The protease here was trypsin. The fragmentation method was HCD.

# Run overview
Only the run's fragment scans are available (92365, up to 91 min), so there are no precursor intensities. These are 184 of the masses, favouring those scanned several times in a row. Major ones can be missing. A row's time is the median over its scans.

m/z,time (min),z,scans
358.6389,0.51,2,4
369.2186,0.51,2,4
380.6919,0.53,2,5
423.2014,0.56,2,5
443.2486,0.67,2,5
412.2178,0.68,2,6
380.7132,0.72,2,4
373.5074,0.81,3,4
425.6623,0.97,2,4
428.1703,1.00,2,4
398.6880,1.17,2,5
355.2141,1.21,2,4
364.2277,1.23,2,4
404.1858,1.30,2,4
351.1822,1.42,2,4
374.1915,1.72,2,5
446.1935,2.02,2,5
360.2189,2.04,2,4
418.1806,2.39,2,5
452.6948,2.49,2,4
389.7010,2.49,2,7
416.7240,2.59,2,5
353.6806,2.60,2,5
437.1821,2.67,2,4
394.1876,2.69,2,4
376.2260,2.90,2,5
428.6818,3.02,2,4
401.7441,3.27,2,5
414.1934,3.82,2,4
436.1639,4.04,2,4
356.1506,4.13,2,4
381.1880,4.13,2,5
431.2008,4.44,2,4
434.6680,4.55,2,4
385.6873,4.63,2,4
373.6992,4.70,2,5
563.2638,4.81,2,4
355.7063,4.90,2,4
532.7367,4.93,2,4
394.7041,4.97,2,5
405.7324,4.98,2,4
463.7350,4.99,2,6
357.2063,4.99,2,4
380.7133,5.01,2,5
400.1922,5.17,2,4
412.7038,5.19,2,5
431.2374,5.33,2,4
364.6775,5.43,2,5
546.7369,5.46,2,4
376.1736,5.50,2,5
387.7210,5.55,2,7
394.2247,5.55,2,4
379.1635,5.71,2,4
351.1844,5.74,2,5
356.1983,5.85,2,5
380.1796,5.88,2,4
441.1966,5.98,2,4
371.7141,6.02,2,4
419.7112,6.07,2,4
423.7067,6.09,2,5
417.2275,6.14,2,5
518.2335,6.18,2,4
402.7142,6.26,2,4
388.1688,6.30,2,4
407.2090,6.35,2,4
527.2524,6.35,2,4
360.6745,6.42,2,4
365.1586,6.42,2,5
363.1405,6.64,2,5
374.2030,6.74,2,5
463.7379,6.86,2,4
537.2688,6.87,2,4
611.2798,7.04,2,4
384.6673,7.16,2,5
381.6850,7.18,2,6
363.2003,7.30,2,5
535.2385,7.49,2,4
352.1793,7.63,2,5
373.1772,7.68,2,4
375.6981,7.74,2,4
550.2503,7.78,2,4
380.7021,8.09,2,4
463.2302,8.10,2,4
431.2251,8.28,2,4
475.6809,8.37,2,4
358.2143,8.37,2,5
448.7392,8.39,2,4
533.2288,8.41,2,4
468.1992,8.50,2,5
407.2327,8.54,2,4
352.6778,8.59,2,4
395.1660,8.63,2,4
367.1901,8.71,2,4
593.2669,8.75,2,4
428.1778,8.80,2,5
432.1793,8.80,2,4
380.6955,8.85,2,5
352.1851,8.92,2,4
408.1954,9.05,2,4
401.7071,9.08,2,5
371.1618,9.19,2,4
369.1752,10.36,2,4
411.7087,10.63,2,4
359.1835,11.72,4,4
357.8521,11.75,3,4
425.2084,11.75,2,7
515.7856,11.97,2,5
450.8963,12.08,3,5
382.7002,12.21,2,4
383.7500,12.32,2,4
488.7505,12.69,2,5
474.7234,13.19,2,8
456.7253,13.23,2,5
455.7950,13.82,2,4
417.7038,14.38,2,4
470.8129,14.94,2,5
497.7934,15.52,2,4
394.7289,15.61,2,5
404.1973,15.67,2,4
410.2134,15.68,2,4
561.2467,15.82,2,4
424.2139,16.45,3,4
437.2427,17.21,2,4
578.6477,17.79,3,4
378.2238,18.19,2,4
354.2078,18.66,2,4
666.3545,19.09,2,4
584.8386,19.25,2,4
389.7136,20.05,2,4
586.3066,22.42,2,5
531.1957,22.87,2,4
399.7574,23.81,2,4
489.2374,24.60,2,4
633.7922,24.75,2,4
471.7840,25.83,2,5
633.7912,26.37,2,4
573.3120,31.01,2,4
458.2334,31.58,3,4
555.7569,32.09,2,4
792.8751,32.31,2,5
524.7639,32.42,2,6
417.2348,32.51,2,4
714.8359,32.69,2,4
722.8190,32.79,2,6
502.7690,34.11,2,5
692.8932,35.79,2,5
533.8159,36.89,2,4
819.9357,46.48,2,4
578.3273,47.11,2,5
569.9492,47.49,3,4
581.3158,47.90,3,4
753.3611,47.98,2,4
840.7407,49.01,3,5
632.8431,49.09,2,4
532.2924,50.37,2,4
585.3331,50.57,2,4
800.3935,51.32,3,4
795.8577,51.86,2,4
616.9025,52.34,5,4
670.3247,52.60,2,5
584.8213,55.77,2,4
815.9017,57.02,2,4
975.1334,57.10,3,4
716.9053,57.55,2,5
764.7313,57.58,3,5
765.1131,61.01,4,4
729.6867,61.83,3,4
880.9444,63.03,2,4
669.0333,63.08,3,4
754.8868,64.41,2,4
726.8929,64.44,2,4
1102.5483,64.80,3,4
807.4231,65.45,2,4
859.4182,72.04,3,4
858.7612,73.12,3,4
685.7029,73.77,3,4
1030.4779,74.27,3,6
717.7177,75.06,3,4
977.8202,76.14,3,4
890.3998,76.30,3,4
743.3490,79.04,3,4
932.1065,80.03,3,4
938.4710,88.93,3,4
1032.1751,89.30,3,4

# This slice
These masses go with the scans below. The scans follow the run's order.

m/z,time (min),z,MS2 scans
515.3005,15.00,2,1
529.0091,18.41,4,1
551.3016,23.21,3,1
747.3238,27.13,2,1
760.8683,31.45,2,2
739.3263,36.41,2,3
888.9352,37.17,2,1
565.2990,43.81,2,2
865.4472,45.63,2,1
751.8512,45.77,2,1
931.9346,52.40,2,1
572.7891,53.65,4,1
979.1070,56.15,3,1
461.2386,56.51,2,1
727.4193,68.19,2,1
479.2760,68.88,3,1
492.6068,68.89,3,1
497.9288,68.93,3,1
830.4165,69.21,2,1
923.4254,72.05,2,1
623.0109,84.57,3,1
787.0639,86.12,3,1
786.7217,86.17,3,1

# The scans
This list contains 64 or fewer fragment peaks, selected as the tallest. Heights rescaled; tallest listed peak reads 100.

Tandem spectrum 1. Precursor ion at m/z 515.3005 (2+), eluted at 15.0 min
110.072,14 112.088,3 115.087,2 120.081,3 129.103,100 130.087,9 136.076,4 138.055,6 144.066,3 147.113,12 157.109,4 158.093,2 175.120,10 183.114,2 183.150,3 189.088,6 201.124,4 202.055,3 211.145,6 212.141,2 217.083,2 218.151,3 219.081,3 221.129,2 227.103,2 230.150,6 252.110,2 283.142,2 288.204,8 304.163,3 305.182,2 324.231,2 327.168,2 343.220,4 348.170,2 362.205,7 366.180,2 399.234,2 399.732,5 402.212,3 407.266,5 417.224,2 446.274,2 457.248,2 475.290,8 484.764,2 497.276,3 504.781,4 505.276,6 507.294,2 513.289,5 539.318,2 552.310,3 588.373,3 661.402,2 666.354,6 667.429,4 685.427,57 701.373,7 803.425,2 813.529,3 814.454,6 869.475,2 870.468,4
Best candidate: DTKPLIGSAK
Assignment confidence: secure, 99%
Fragment assignments:
  129.103 y1-18
  130.087 y1-17
  147.113 y1
  189.088 a2
  201.124 y2-17
  217.083 b2
  218.151 y2
  305.182 y3
  324.231 int(PLI)
  327.168 b3-18
  343.220 y7(2+)
  362.205 y4
  407.266 y8(2+)
  475.290 y5
  539.318 int(PLIGSA)
  588.373 y6
  685.427 y7
  813.529 y8

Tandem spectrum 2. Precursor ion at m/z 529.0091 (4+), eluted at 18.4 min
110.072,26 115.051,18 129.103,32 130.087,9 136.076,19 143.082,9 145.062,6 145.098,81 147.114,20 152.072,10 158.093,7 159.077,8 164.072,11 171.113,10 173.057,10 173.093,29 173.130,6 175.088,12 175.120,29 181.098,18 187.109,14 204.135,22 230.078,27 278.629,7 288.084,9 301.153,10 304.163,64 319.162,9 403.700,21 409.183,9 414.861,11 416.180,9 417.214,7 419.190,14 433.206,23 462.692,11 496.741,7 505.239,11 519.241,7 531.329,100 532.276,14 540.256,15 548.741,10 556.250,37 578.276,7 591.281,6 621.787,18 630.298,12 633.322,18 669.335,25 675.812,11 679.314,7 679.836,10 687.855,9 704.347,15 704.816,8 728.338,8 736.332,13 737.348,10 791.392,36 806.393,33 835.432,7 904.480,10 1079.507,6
Best candidate: TADGDEGGKHQLISATVNDGK
Assignment confidence: secure, 99%
Fragment assignments:
  110.072 immonium H
  129.103 y1-18
  130.087 y1-17
  145.098 a2
  147.114 y1
  173.093 b2
  187.109 y2-17
  204.135 y2
  288.084 int(DGD)
  301.153 y3-18
  319.162 y3
  416.180 b9(2+)
  433.206 y4
  532.276 y5
  548.741 b11(2+)
  633.322 y6
  791.392 y8
  904.480 y9

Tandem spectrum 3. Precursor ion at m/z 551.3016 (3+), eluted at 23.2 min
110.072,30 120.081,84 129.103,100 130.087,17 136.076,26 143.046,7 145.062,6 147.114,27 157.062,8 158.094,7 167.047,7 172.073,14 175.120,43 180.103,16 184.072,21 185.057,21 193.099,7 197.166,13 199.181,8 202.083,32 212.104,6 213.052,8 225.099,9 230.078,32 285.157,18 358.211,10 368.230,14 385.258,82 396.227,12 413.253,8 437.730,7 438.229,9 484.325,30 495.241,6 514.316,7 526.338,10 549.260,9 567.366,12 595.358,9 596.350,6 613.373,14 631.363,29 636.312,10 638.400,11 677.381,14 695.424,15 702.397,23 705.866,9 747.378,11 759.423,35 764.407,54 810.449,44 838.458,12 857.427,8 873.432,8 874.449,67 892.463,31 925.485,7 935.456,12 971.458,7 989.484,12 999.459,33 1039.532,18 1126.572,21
Best candidate: KIGNLSFQSYRPNK
Assignment confidence: secure, 99%
Fragment assignments:
  120.081 immonium F
  129.103 y1-18
  130.087 y1-17
  136.076 immonium Y
  147.114 y1
  285.157 int(IGN)
  358.211 y3
  385.258 a4
  396.227 b4-17
  413.253 b4
  437.730 y7-18(2+)
  438.229 y7-17(2+)
  514.316 y4
  526.338 b5
  595.358 b6-18
  596.350 b6-17
  613.373 b6
  677.381 y5
  705.866 y12(2+)
  747.378 y6-17
  764.407 y6
  874.449 y7-18
  892.463 y7
  1039.532 y8
  1126.572 y9

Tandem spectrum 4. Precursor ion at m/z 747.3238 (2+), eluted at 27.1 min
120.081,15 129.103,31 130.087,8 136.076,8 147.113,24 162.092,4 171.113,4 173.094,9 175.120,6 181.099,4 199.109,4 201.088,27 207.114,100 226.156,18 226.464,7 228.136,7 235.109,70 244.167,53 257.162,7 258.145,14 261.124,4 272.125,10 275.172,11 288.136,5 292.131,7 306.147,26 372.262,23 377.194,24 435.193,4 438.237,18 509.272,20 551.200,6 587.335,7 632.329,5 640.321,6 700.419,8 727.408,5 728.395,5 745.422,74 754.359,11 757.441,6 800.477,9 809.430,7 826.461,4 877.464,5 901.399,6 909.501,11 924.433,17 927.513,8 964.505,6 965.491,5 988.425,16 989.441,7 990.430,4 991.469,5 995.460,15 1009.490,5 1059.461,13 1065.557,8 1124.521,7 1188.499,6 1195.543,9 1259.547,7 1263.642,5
Best candidate: SFAEASM(ox)NMAYQK
Assignment confidence: secure, 98%
Fragment assignments:
  120.081 immonium F
  129.103 y1-18
  130.087 y1-17
  136.076 immonium Y
  147.113 y1
  173.094 int(AE-28)
  201.088 int(AE)
  207.114 a2
  235.109 b2
  257.162 y2-18
  258.145 y2-17
  272.125 int(AEA)
  275.172 y2
  288.136 b3-18
  292.131 int(YQ)
  306.147 b3
  435.193 b4
  438.237 y3
  509.272 y4
  640.321 y5
  754.359 y6
  901.399 y7
  924.433 y8-64
  988.425 y8
  995.460 y9-64
  1059.461 y9
  1188.499 y10
  1195.543 y11-64
  1259.547 y11

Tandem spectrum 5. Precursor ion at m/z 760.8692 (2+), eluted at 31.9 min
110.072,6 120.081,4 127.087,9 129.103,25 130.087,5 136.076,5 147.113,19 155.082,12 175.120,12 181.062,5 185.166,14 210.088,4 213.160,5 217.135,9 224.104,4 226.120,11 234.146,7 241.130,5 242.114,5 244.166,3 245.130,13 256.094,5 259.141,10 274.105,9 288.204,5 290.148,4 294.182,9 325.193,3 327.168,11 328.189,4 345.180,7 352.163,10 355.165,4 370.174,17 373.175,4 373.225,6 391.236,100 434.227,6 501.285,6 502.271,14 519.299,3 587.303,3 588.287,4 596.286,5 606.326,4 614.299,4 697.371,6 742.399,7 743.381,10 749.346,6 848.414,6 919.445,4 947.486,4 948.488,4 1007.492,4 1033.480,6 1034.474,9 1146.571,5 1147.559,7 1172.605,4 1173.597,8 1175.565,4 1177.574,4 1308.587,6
Best candidate: LVDADTETVEVSDK
Assignment confidence: probable, 90%
Fragment assignments:
  129.103 y1-18
  130.087 y1-17
  147.113 y1
  185.166 a2
  213.160 b2
  328.189 b3
  1007.492 y9
  1308.587 y12

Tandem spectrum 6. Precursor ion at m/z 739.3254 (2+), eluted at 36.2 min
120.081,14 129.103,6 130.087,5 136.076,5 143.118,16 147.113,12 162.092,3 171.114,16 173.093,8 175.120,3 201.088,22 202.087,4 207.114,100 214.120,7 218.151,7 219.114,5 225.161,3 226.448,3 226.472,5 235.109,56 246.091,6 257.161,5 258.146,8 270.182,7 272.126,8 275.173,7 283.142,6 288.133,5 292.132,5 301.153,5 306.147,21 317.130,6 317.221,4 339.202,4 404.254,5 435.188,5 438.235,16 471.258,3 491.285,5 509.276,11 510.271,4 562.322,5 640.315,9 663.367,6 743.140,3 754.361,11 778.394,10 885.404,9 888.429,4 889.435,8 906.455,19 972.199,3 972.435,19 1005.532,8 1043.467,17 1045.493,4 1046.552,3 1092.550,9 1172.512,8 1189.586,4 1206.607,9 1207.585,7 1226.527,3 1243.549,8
Relative to scan 4, this peptide measures about 16.00 Da lighter. Shared peaks include scan 4's b3, b4, y1, y2, y3, y4, y5 and y6. Shifted by that mass: scan 4's y7 to 885.404, y8 to 972.435, y9 to 1043.467, y10 to 1172.512, y11 to 1243.549.
Best candidate: SFAEASMNMAYQK
Assignment confidence: secure, 99%
Fragment assignments:
  120.081 immonium F
  129.103 y1-18
  130.087 y1-17
  136.076 immonium Y
  147.113 y1
  173.093 int(AE-28)
  201.088 int(AE)
  207.114 a2
  219.114 int(FA)
  235.109 b2
  246.091 int(MN)
  257.161 y2-18
  258.146 y2-17
  272.126 int(AEA)
  275.173 y2
  288.133 b3-18
  292.132 int(YQ)
  306.147 b3
  317.130 int(NMA)
  435.188 b4
  438.235 y3
  509.276 y4
  640.315 y5
  754.361 y6
  885.404 y7
  972.435 y8
  1043.467 y9
  1172.512 y10
  1226.527 y11-17
  1243.549 y11
Another precursor seems to contribute: GLVNSVQDTASSVAK (2+, m/z 738.39): b2 171.114, y2 218.151, b3 270.182, y3 317.221, y4 404.254, b5 471.258, y5 491.285, y6 562.322, y7 663.367, y8 778.394, y9 906.455, y10 1005.532, y12 1206.607

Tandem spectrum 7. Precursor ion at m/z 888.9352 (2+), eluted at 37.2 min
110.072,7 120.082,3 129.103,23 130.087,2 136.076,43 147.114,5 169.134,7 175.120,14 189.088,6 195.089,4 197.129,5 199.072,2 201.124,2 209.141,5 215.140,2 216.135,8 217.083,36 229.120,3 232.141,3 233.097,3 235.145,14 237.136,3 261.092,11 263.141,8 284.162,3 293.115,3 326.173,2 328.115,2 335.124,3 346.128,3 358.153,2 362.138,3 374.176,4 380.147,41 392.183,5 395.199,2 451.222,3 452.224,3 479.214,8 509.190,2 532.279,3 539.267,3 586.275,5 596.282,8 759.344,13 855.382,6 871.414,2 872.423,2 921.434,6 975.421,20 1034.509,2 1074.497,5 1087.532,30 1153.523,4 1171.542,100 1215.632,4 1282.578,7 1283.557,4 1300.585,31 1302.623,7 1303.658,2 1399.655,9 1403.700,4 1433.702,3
Best candidate: MEITSKPTELDEIDR
Assignment confidence: probable, 90%
Fragment assignments:
  175.120 y1
  233.097 a2
  261.092 b2
  374.176 b3
  532.279 y4
  1087.532 y9
  1215.632 y10
  1403.700 y12

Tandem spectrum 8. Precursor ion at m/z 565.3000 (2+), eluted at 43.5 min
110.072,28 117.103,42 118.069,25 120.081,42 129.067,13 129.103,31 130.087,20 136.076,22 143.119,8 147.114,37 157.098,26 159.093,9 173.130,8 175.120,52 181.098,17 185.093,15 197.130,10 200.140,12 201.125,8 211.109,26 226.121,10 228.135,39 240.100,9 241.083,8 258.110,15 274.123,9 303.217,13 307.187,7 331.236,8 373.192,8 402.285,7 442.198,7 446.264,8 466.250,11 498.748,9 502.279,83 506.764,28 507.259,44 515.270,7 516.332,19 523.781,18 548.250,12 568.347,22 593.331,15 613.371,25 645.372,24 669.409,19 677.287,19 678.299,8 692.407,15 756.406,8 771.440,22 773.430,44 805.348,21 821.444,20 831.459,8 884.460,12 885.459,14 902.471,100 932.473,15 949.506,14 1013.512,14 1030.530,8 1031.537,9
Best candidate: VQEQENVKR
Assignment confidence: secure, 99%
Fragment assignments:
  175.120 y1
  200.140 a2
  211.109 b2-17
  228.135 b2
  303.217 y2
  402.285 y3
  506.764 y8-18(2+)
  507.259 y8-17(2+)
  516.332 y4
  645.372 y5
  756.406 y6-17
  773.430 y6
  884.460 y7-18
  885.459 y7-17
  902.471 y7
  1013.512 y8-17
  1030.530 y8
  1031.537 y8 13C

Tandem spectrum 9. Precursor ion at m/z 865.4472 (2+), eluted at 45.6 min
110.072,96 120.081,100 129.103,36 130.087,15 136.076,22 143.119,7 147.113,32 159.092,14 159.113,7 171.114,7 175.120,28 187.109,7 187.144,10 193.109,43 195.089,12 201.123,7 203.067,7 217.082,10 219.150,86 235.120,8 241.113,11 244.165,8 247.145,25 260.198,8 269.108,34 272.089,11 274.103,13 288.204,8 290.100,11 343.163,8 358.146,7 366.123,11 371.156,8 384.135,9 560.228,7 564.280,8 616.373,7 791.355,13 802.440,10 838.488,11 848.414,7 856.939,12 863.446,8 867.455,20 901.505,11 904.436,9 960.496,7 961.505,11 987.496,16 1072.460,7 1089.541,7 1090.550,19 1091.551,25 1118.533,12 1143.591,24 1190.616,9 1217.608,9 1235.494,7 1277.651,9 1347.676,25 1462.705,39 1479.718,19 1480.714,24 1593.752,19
Best candidate: LAGSEEEIVADQELVK
Assignment confidence: probable, 90%
Fragment assignments:
  129.103 y1-18
  130.087 y1-17
  147.113 y1
  616.373 y5
  802.440 y7
  856.939 precursor-17(2+)
  901.505 y8
Another precursor seems to contribute: SEGLQVDVLGEDTQNK (2+, m/z 866.42): b2 217.082, b3 274.103, y7 791.355, y8 904.436, y10 1118.533, y11 1217.608

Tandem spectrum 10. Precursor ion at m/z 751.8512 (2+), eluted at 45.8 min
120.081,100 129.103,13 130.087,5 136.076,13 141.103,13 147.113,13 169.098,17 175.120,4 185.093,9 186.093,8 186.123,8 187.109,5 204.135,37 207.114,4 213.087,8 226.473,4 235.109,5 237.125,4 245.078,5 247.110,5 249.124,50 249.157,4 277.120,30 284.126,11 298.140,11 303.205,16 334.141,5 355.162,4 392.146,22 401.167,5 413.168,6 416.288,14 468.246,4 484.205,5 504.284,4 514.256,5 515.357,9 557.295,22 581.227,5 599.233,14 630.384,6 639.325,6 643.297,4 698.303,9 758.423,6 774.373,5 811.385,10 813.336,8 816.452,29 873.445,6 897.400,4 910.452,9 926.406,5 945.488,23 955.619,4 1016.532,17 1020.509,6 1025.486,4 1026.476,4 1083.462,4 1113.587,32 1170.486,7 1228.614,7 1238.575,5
Best candidate: YTSMFDAQVDAVR
Assignment confidence: probable, 90%
Fragment assignments:
  120.081 immonium F
  136.076 immonium Y
  175.120 y1
  237.125 a2
  247.110 b2-18
  334.141 b3-18
  758.423 y7
  873.445 y8
  1020.509 y9
  1238.575 y11

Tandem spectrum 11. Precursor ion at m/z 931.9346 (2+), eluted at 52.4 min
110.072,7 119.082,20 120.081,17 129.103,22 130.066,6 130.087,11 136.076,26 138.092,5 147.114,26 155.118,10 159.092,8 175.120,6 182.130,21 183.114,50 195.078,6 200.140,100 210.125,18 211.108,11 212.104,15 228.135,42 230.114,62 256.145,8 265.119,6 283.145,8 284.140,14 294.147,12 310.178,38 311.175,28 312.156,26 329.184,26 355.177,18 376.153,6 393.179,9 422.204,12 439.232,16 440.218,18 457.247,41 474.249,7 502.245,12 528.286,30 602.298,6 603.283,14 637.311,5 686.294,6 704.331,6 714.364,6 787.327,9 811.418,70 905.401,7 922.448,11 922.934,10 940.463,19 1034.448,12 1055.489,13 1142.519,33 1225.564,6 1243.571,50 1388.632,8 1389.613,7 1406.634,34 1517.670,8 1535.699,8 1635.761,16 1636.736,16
Best candidate: QVTQYTSDEPWAFYK
Assignment confidence: secure, 99%
Fragment assignments:
  120.081 immonium F
  129.103 y1-18
  130.087 y1-17
  136.076 immonium Y
  147.114 y1
  159.092 immonium W
  200.140 a2
  210.125 b2-18
  211.108 b2-17
  212.104 int(TQ-18)
  228.135 b2
  230.114 int(TQ)
  256.145 int(PW-28)
  265.119 int(YT)
  284.140 int(PW)
  310.178 y2
  311.175 b3-18
  312.156 b3-17
  329.184 b3
  355.177 int(PWA)
  393.179 int(TQY)
  439.232 b4-18
  440.218 b4-17
  457.247 b4
  502.245 int(PWAF)
  528.286 y4
  602.298 b5-18
  603.283 b5-17
  704.331 b6-17
  714.364 y5
  811.418 y6
  905.401 b8-18
  922.448 y7-18
  922.934 precursor-18(2+)
  940.463 y7
  1034.448 b9-18
  1055.489 y8
  1142.519 y9
  1225.564 y10-18
  1243.571 y10
  1388.632 b12-18
  1389.613 b12-17
  1406.634 b12
  1517.670 y12-17
  1535.699 b13-18

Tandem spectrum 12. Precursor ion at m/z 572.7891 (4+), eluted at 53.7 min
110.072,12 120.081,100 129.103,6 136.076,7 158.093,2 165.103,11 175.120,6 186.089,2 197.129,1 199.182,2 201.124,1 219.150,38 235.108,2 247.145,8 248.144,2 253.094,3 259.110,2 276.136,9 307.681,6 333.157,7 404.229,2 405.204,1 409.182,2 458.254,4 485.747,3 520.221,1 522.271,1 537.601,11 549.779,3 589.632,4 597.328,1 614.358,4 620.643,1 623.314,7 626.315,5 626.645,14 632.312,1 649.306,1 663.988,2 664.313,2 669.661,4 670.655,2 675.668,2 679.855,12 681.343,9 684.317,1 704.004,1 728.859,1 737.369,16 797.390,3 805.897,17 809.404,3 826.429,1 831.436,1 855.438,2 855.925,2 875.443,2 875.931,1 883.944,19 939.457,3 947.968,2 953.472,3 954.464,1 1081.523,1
Best candidate: FVFQGVHDIFQGSPDRPWR
Assignment confidence: secure, 99%
Fragment assignments:
  110.072 immonium H
  120.081 immonium F
  158.093 y1-17
  175.120 y1
  186.089 int(QG)
  219.150 a2
  247.145 b2
  253.094 int(HD)
  276.136 int(FQ)
  307.681 y4(2+)
  333.157 int(FQG)
  405.204 y6-17(2+)
  409.182 int(GVHD)
  458.254 y3
  485.747 y8(2+)
  522.271 b4
  537.601 y13(3+)
  549.779 y9(2+)
  589.632 y15(3+)
  597.328 y4-17
  614.358 y4
  623.314 y10(2+)
  632.312 y16(3+)
  679.855 y11(2+)
  681.343 y17(3+)
  728.859 y12-17(2+)
  737.369 y12(2+)
  797.390 y13-17(2+)
  805.897 y13(2+)
  809.404 y6-17
  826.429 y6
  855.438 y14(2+)
  883.944 y15(2+)
  939.457 y16-17(2+)
  947.968 y16(2+)
  953.472 y8-17
  1081.523 y9-17

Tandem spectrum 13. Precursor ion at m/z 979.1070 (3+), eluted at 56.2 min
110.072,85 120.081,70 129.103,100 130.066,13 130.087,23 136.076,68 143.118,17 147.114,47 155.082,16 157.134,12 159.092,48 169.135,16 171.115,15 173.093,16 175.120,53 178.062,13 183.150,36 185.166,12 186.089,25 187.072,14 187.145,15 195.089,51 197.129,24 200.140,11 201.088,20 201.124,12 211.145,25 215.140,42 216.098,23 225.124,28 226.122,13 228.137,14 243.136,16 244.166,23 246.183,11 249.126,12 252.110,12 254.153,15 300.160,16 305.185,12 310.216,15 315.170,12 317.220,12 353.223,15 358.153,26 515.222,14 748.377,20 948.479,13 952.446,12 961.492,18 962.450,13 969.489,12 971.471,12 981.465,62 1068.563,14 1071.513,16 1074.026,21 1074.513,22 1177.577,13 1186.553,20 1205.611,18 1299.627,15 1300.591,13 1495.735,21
Best candidate: EGEGWETPESGDEVEVHYTGTLLDGTK
Assignment confidence: uncertain, 60%
Fragment assignments:
  110.072 immonium H
  129.103 y1-18
  130.087 y1-17
  136.076 immonium Y
  147.114 y1
  159.092 immonium W
  187.072 b2
  305.185 y3
  952.446 y18-17(2+)
  1068.563 y10
  1074.026 y20(2+)
  1205.611 y11

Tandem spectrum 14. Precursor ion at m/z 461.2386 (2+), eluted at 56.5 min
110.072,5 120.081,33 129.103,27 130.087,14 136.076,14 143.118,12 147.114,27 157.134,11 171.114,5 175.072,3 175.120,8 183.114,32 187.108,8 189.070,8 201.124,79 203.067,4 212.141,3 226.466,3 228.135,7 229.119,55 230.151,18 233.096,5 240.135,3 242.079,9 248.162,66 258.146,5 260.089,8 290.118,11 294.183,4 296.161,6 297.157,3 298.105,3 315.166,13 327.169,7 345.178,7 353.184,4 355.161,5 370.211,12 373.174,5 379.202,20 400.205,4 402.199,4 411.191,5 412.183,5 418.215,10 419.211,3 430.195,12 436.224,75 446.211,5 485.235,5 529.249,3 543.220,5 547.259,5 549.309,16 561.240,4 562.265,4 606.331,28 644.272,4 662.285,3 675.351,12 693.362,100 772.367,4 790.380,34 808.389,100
Best candidate: IDSGIGMTK
Assignment confidence: secure, 99%
Fragment assignments:
  129.103 y1-18
  130.087 y1-17
  143.118 int(GI-28)
  147.114 y1
  171.114 int(GI)
  175.072 int(DS-28)
  189.070 int(GM)
  201.124 a2
  203.067 int(DS)
  228.135 int(GIG)
  229.119 b2
  230.151 y2-18
  233.096 int(MT)
  240.135 int(SGI-18)
  242.079 int(DSG-18)
  248.162 y2
  258.146 int(SGI)
  260.089 int(DSG)
  290.118 int(GMT)
  315.166 int(SGIG)
  345.178 a4
  355.161 b4-18
  373.174 b4
  379.202 y3
  418.215 y4-18
  436.224 y4
  549.309 y5
  606.331 y6
  675.351 y7-18
  693.362 y7
  790.380 y8-18
  808.389 y8

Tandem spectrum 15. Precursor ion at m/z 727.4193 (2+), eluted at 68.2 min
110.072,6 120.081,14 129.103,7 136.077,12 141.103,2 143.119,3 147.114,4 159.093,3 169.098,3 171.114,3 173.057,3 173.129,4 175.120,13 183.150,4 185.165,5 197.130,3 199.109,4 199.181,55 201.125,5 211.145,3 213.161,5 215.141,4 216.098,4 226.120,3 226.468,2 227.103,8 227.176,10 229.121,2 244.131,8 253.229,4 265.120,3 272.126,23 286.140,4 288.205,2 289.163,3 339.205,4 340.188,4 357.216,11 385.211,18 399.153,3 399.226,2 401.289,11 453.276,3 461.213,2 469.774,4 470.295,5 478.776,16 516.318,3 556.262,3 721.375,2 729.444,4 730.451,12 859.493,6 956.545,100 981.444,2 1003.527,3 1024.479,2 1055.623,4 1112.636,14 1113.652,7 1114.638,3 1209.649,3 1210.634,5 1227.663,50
Best candidate: LIDGVPETLDLLR
Assignment confidence: secure, 99%
Fragment assignments:
  173.057 int(DG)
  175.120 y1
  197.130 int(VP)
  199.109 int(PE-28)
  199.181 a2
  201.125 int(ID-28)
  215.141 int(TL)
  227.103 int(PE)
  227.176 b2
  229.121 int(ID)
  272.126 int(DGV)
  286.140 int(IDG)
  288.205 y2
  357.216 y6-17(2+)
  385.211 int(IDGV)
  399.226 b4
  401.289 y3
  469.774 y8-18(2+)
  478.776 y8(2+)
  516.318 y4
  556.262 int(PETLD)
  730.451 y6
  859.493 y7
  956.545 y8
  1055.623 y9
  1112.636 y10
  1209.649 y11-18
  1210.634 y11-17
  1227.663 y11

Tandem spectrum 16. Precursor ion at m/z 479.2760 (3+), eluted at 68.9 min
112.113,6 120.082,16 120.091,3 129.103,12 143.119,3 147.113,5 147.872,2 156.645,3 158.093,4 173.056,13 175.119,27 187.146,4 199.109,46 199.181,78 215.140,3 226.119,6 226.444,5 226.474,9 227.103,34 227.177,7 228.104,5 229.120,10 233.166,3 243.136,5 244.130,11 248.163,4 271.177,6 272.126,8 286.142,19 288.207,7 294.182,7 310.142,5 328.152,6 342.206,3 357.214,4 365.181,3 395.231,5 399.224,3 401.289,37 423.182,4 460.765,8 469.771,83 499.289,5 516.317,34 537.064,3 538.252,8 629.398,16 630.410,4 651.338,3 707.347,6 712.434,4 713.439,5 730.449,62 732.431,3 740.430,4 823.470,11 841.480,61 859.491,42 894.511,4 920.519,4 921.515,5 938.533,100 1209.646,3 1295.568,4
Against scan 15, the neutral mass is about 18.02 Da lighter. Shared peaks include scan 15's b2, b4, y1, y2, y3, y4 and y6. Shifted by that mass, divided by the ion's charge: that scan's y7 to 841.480, y8 to 938.533, y8(2+) to 469.771, y11 to 1209.646.
Best candidate: LIDGVPE(-h2o)TLDLLR
Assignment confidence: probable, 85%
Fragment assignments:
  158.093 y1-17
  173.056 int(DG)
  175.119 y1
  187.146 int(TL-28)
  199.181 a2
  215.140 int(TL)
  227.177 b2
  229.120 int(ID)
  271.177 y2-17
  272.126 int(DGV)
  286.142 int(IDG)
  288.207 y2
  310.142 int(PE(-h2o)T)
  342.206 b3
  357.214 y6-17(2+)
  365.181 int(GVPE(-h2o))
  399.224 b4
  401.289 y3
  460.765 y8-18(2+)
  469.771 y8(2+)
  499.289 y4-17
  516.317 y4
  538.252 int(PE(-h2o)TLD)
  629.398 y5
  651.338 int(PE(-h2o)TLDL)
  712.434 y6-18
  730.449 y6
  823.470 y7-18
  841.480 y7
  920.519 b9
  921.515 y8-17
  938.533 y8
  1209.646 y11

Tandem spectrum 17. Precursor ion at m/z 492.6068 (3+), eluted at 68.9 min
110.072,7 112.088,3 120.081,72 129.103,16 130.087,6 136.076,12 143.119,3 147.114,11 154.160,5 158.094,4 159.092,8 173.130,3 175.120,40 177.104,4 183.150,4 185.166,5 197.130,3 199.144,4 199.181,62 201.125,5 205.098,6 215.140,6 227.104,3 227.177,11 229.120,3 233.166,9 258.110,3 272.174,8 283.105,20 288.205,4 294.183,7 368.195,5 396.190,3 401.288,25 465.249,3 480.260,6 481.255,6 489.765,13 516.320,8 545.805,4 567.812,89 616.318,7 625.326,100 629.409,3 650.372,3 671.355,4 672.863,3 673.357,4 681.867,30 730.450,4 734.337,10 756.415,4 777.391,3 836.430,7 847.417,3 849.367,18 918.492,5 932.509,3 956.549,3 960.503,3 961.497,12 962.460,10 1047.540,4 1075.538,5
Relative to scan 15, this peptide measures about 21.97 Da heavier. Shared peaks include scan 15's b2, y1, y2, y3, y4 and y6. Moved by the same mass, divided by the ion's charge: scan 15's y8(2+) to 489.765.
Best candidate: LIDGVPETLDLLR and a sodium ion in place of a proton (+21.982 Da), position not fixed by the fragments
Assignment confidence: probable, 90%
Fragment assignments:
  112.088 immonium R-17
  158.094 y1-17
  175.120 y1
  197.130 int(VP)
  199.181 a2
  201.125 int(ID-28)
  215.140 int(TL)
  227.177 b2
  229.120 int(ID)
  288.205 y2
  401.288 y3
  481.255 y8-17(2+)
  489.765 y8(2+)
  516.320 y4
  567.812 y10(2+)
  616.318 y11-18(2+)
  625.326 y11(2+)
  629.409 y5
  672.863 y12-18(2+)
  673.357 y12-17(2+)
  681.867 y12(2+)
  730.450 y6
  847.417 b8
  932.509 a9
  960.503 b9
  961.497 y8-17
  1047.540 a10
  1075.538 b10

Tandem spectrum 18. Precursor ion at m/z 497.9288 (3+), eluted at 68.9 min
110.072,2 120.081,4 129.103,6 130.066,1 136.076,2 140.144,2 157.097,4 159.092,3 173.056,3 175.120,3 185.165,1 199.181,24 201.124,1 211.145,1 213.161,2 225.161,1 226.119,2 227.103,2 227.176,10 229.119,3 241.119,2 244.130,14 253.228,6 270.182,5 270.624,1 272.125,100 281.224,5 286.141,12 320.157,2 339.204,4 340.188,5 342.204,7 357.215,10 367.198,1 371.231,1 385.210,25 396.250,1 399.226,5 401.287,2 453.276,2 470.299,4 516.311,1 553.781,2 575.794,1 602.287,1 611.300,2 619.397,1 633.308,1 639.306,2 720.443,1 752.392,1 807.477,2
Compared with scan 15, this peptide measures about 37.94 Da heavier. Recurring here: scan 15's b2, b4, y1, y3 and y4.
Best candidate: LIDGVPETLDLLR + a calcium ion in place of two protons (+37.947 Da) (site open)
Assignment confidence: probable, 90%
Fragment assignments:
  175.120 y1
  199.181 a2
  227.176 b2
  272.125 int(DGV)
  286.141 int(IDG)
  342.204 b3
  357.215 y6-17(2+)
  371.231 a4
  385.210 int(IDGV)
  399.226 b4
  401.287 y3
  516.311 y4
  575.794 y10(2+)
  633.308 y11(2+)

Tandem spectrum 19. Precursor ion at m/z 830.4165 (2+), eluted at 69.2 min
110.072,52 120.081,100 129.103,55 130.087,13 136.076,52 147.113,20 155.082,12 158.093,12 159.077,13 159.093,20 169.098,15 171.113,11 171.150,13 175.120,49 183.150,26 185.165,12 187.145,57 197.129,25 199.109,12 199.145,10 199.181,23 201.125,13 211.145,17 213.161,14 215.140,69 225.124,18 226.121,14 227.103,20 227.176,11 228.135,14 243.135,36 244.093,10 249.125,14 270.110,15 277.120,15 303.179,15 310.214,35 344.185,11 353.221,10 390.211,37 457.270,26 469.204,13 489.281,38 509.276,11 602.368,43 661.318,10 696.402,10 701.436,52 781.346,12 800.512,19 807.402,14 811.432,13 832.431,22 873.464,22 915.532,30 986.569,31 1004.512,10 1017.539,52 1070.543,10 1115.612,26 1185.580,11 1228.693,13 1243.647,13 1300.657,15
Best candidate: not identified

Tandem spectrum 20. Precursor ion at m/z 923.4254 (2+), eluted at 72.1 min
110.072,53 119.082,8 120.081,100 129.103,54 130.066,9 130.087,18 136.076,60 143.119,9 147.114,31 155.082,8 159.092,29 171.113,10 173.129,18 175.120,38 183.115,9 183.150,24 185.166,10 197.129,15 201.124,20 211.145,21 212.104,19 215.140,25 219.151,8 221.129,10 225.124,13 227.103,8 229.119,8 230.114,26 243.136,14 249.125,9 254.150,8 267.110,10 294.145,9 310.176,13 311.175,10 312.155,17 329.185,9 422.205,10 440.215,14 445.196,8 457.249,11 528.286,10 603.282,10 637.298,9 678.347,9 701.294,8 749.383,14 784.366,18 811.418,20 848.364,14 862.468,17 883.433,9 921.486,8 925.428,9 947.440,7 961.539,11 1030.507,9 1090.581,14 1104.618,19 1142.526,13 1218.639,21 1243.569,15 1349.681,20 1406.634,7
Compared with scan 11, this peptide measures about 17.02 Da lighter. Recurring here: that scan's y1, y2, y4, y6, y9 and y10.
Best candidate: (pyro)-QVTQYTSDEPWAFYK
Assignment confidence: probable, 90%
Fragment assignments:
  120.081 immonium F
  129.103 y1-18
  130.087 y1-17
  136.076 immonium Y
  147.114 y1
  159.092 immonium W
  183.115 a2
  294.145 b3-18
  310.176 y2
  311.175 int(VTQ-18)
  312.155 b3
  329.185 int(VTQ)
  422.205 b4-18
  440.215 b4
  457.249 y3
  528.286 y4
  603.282 b5
  811.418 y6
  1142.526 y9
  1243.569 y10
  1406.634 y11

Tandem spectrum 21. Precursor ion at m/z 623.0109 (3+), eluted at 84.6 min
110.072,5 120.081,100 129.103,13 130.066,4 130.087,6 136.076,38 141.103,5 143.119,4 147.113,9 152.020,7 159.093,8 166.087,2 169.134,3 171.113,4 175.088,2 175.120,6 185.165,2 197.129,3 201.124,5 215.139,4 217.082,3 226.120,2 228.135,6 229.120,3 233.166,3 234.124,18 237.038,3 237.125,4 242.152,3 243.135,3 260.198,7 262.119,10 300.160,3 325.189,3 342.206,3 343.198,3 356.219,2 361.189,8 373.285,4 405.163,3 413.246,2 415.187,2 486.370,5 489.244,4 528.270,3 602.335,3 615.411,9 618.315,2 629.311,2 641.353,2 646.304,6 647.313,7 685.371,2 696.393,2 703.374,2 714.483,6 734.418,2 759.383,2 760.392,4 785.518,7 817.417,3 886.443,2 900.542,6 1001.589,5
Best candidate: NFVQLTYTDAVELLLK
Assignment confidence: secure, 99%
Fragment assignments:
  120.081 immonium F
  129.103 y1-18
  130.087 y1-17
  136.076 immonium Y
  143.119 int(AV-28)
  147.113 y1
  171.113 int(AV)
  197.129 int(LT-18)
  201.124 int(VE-28)
  215.139 int(LT)
  217.082 int(TD)
  228.135 int(VQ)
  229.120 int(VE)
  234.124 a2
  242.152 int(QL)
  243.135 int(EL)
  260.198 y2
  262.119 b2
  325.189 int(QLT-18)
  342.206 int(VEL)
  343.198 int(QLT)
  356.219 int(ELL)
  361.189 b3
  373.285 y3
  415.187 int(DAVE)
  486.370 y4
  489.244 b4
  602.335 b5
  615.411 y5
  685.371 b6-18
  703.374 b6
  714.483 y6
  785.518 y7
  900.542 y8
  1001.589 y9

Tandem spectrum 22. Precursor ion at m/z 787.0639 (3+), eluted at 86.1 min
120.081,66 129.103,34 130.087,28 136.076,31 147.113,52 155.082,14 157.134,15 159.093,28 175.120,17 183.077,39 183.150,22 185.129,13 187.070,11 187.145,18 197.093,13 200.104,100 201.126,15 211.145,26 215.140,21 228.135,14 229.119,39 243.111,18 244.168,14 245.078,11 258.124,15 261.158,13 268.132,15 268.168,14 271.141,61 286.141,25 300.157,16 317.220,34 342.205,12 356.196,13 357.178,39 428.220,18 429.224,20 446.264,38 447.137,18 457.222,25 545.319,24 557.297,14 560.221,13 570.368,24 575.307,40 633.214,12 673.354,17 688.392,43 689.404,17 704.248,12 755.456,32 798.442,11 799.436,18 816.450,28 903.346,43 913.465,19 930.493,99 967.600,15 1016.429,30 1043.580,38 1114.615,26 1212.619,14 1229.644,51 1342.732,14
Best candidate: AQAWSDEDLLDALNQLEEGLK as its M+1 isotope
Assignment confidence: probable, 90%
Fragment assignments:
  129.103 y1-18
  130.087 y1-17
  147.113 y1
  157.134 int(AL-28)
  159.093 immonium W
  183.077 b2-17
  185.129 int(AL)
  187.070 int(DA)
  200.104 b2
  201.126 int(DL-28)
  228.135 int(LN)
  229.119 int(DL)
  243.111 int(NQ)
  245.078 int(DE)
  258.124 int(AW)
  271.141 b3
  300.157 int(LDA)
  317.220 y3
  342.205 int(DLL)
  356.196 int(LNQ)
  429.224 a4
  446.264 y4
  447.137 int(SDED)
  457.222 b4
  557.297 y5-18
  575.307 y5
  688.392 y6
  798.442 y7-18
  816.450 y7
  903.346 b8
  913.465 y8-17
  930.493 y8
  1016.429 b9
  1043.580 y9
  1114.615 y10
  1212.619 y11-17
  1229.644 y11
  1342.732 y12

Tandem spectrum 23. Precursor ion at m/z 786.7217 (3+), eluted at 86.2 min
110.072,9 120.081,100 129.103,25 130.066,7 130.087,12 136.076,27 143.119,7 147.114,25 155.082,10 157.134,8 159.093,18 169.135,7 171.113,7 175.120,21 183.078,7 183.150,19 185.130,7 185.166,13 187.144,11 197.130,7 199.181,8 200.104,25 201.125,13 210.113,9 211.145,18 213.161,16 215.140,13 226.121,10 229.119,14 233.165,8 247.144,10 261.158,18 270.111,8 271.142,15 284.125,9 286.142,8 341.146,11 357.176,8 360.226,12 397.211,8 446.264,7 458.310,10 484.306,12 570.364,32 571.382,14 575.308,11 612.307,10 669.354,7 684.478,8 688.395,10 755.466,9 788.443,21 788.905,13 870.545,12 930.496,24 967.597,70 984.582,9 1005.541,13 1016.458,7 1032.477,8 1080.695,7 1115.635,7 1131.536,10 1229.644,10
Best candidate: AQAWSDEDLLDALNQLEEGLK
Assignment confidence: probable, 90%
Fragment assignments:
  129.103 y1-18
  130.087 y1-17
  147.114 y1
  159.093 immonium W
  183.078 b2-17
  200.104 b2
  271.142 b3
  446.264 y4
  575.308 y5
  688.395 y6
  930.496 y8
  1229.644 y11

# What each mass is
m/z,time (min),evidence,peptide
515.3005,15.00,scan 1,DTKPLIGSAK
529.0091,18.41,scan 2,TADGDEGGKHQLISATVNDGK
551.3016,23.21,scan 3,KIGNLSFQSYRPNK
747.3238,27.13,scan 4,SFAEASM(ox)NMAYQK
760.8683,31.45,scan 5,LVDADTETVEVSDK
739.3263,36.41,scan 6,SFAEASMNMAYQK
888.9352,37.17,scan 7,MEITSKPTELDEIDR
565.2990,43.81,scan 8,VQEQENVKR
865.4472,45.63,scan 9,LAGSEEEIVADQELVK
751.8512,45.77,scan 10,YTSMFDAQVDAVR
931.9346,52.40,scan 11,QVTQYTSDEPWAFYK
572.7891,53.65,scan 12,FVFQGVHDIFQGSPDRPWR
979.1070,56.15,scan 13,EGEGWETPESGDEVEVHYTGTLLDGTK (uncertain)
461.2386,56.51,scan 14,IDSGIGMTK
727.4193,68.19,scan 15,LIDGVPETLDLLR
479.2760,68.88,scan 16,LIDGVPE(-h2o)TLDLLR
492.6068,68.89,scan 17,"LIDGVPETLDLLR plus a sodium ion in place of a proton (+21.982 Da), site not determined"
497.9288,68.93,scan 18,LIDGVPETLDLLR with a calcium ion in place of two protons (+37.947 Da) (unlocalised)
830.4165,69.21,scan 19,unlabelled
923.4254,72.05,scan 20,(pyro)-QVTQYTSDEPWAFYK
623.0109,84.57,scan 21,NFVQLTYTDAVELLLK
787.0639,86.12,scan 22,AQAWSDEDLLDALNQLEEGLK as its M+1 isotope
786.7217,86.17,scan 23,AQAWSDEDLLDALNQLEEGLK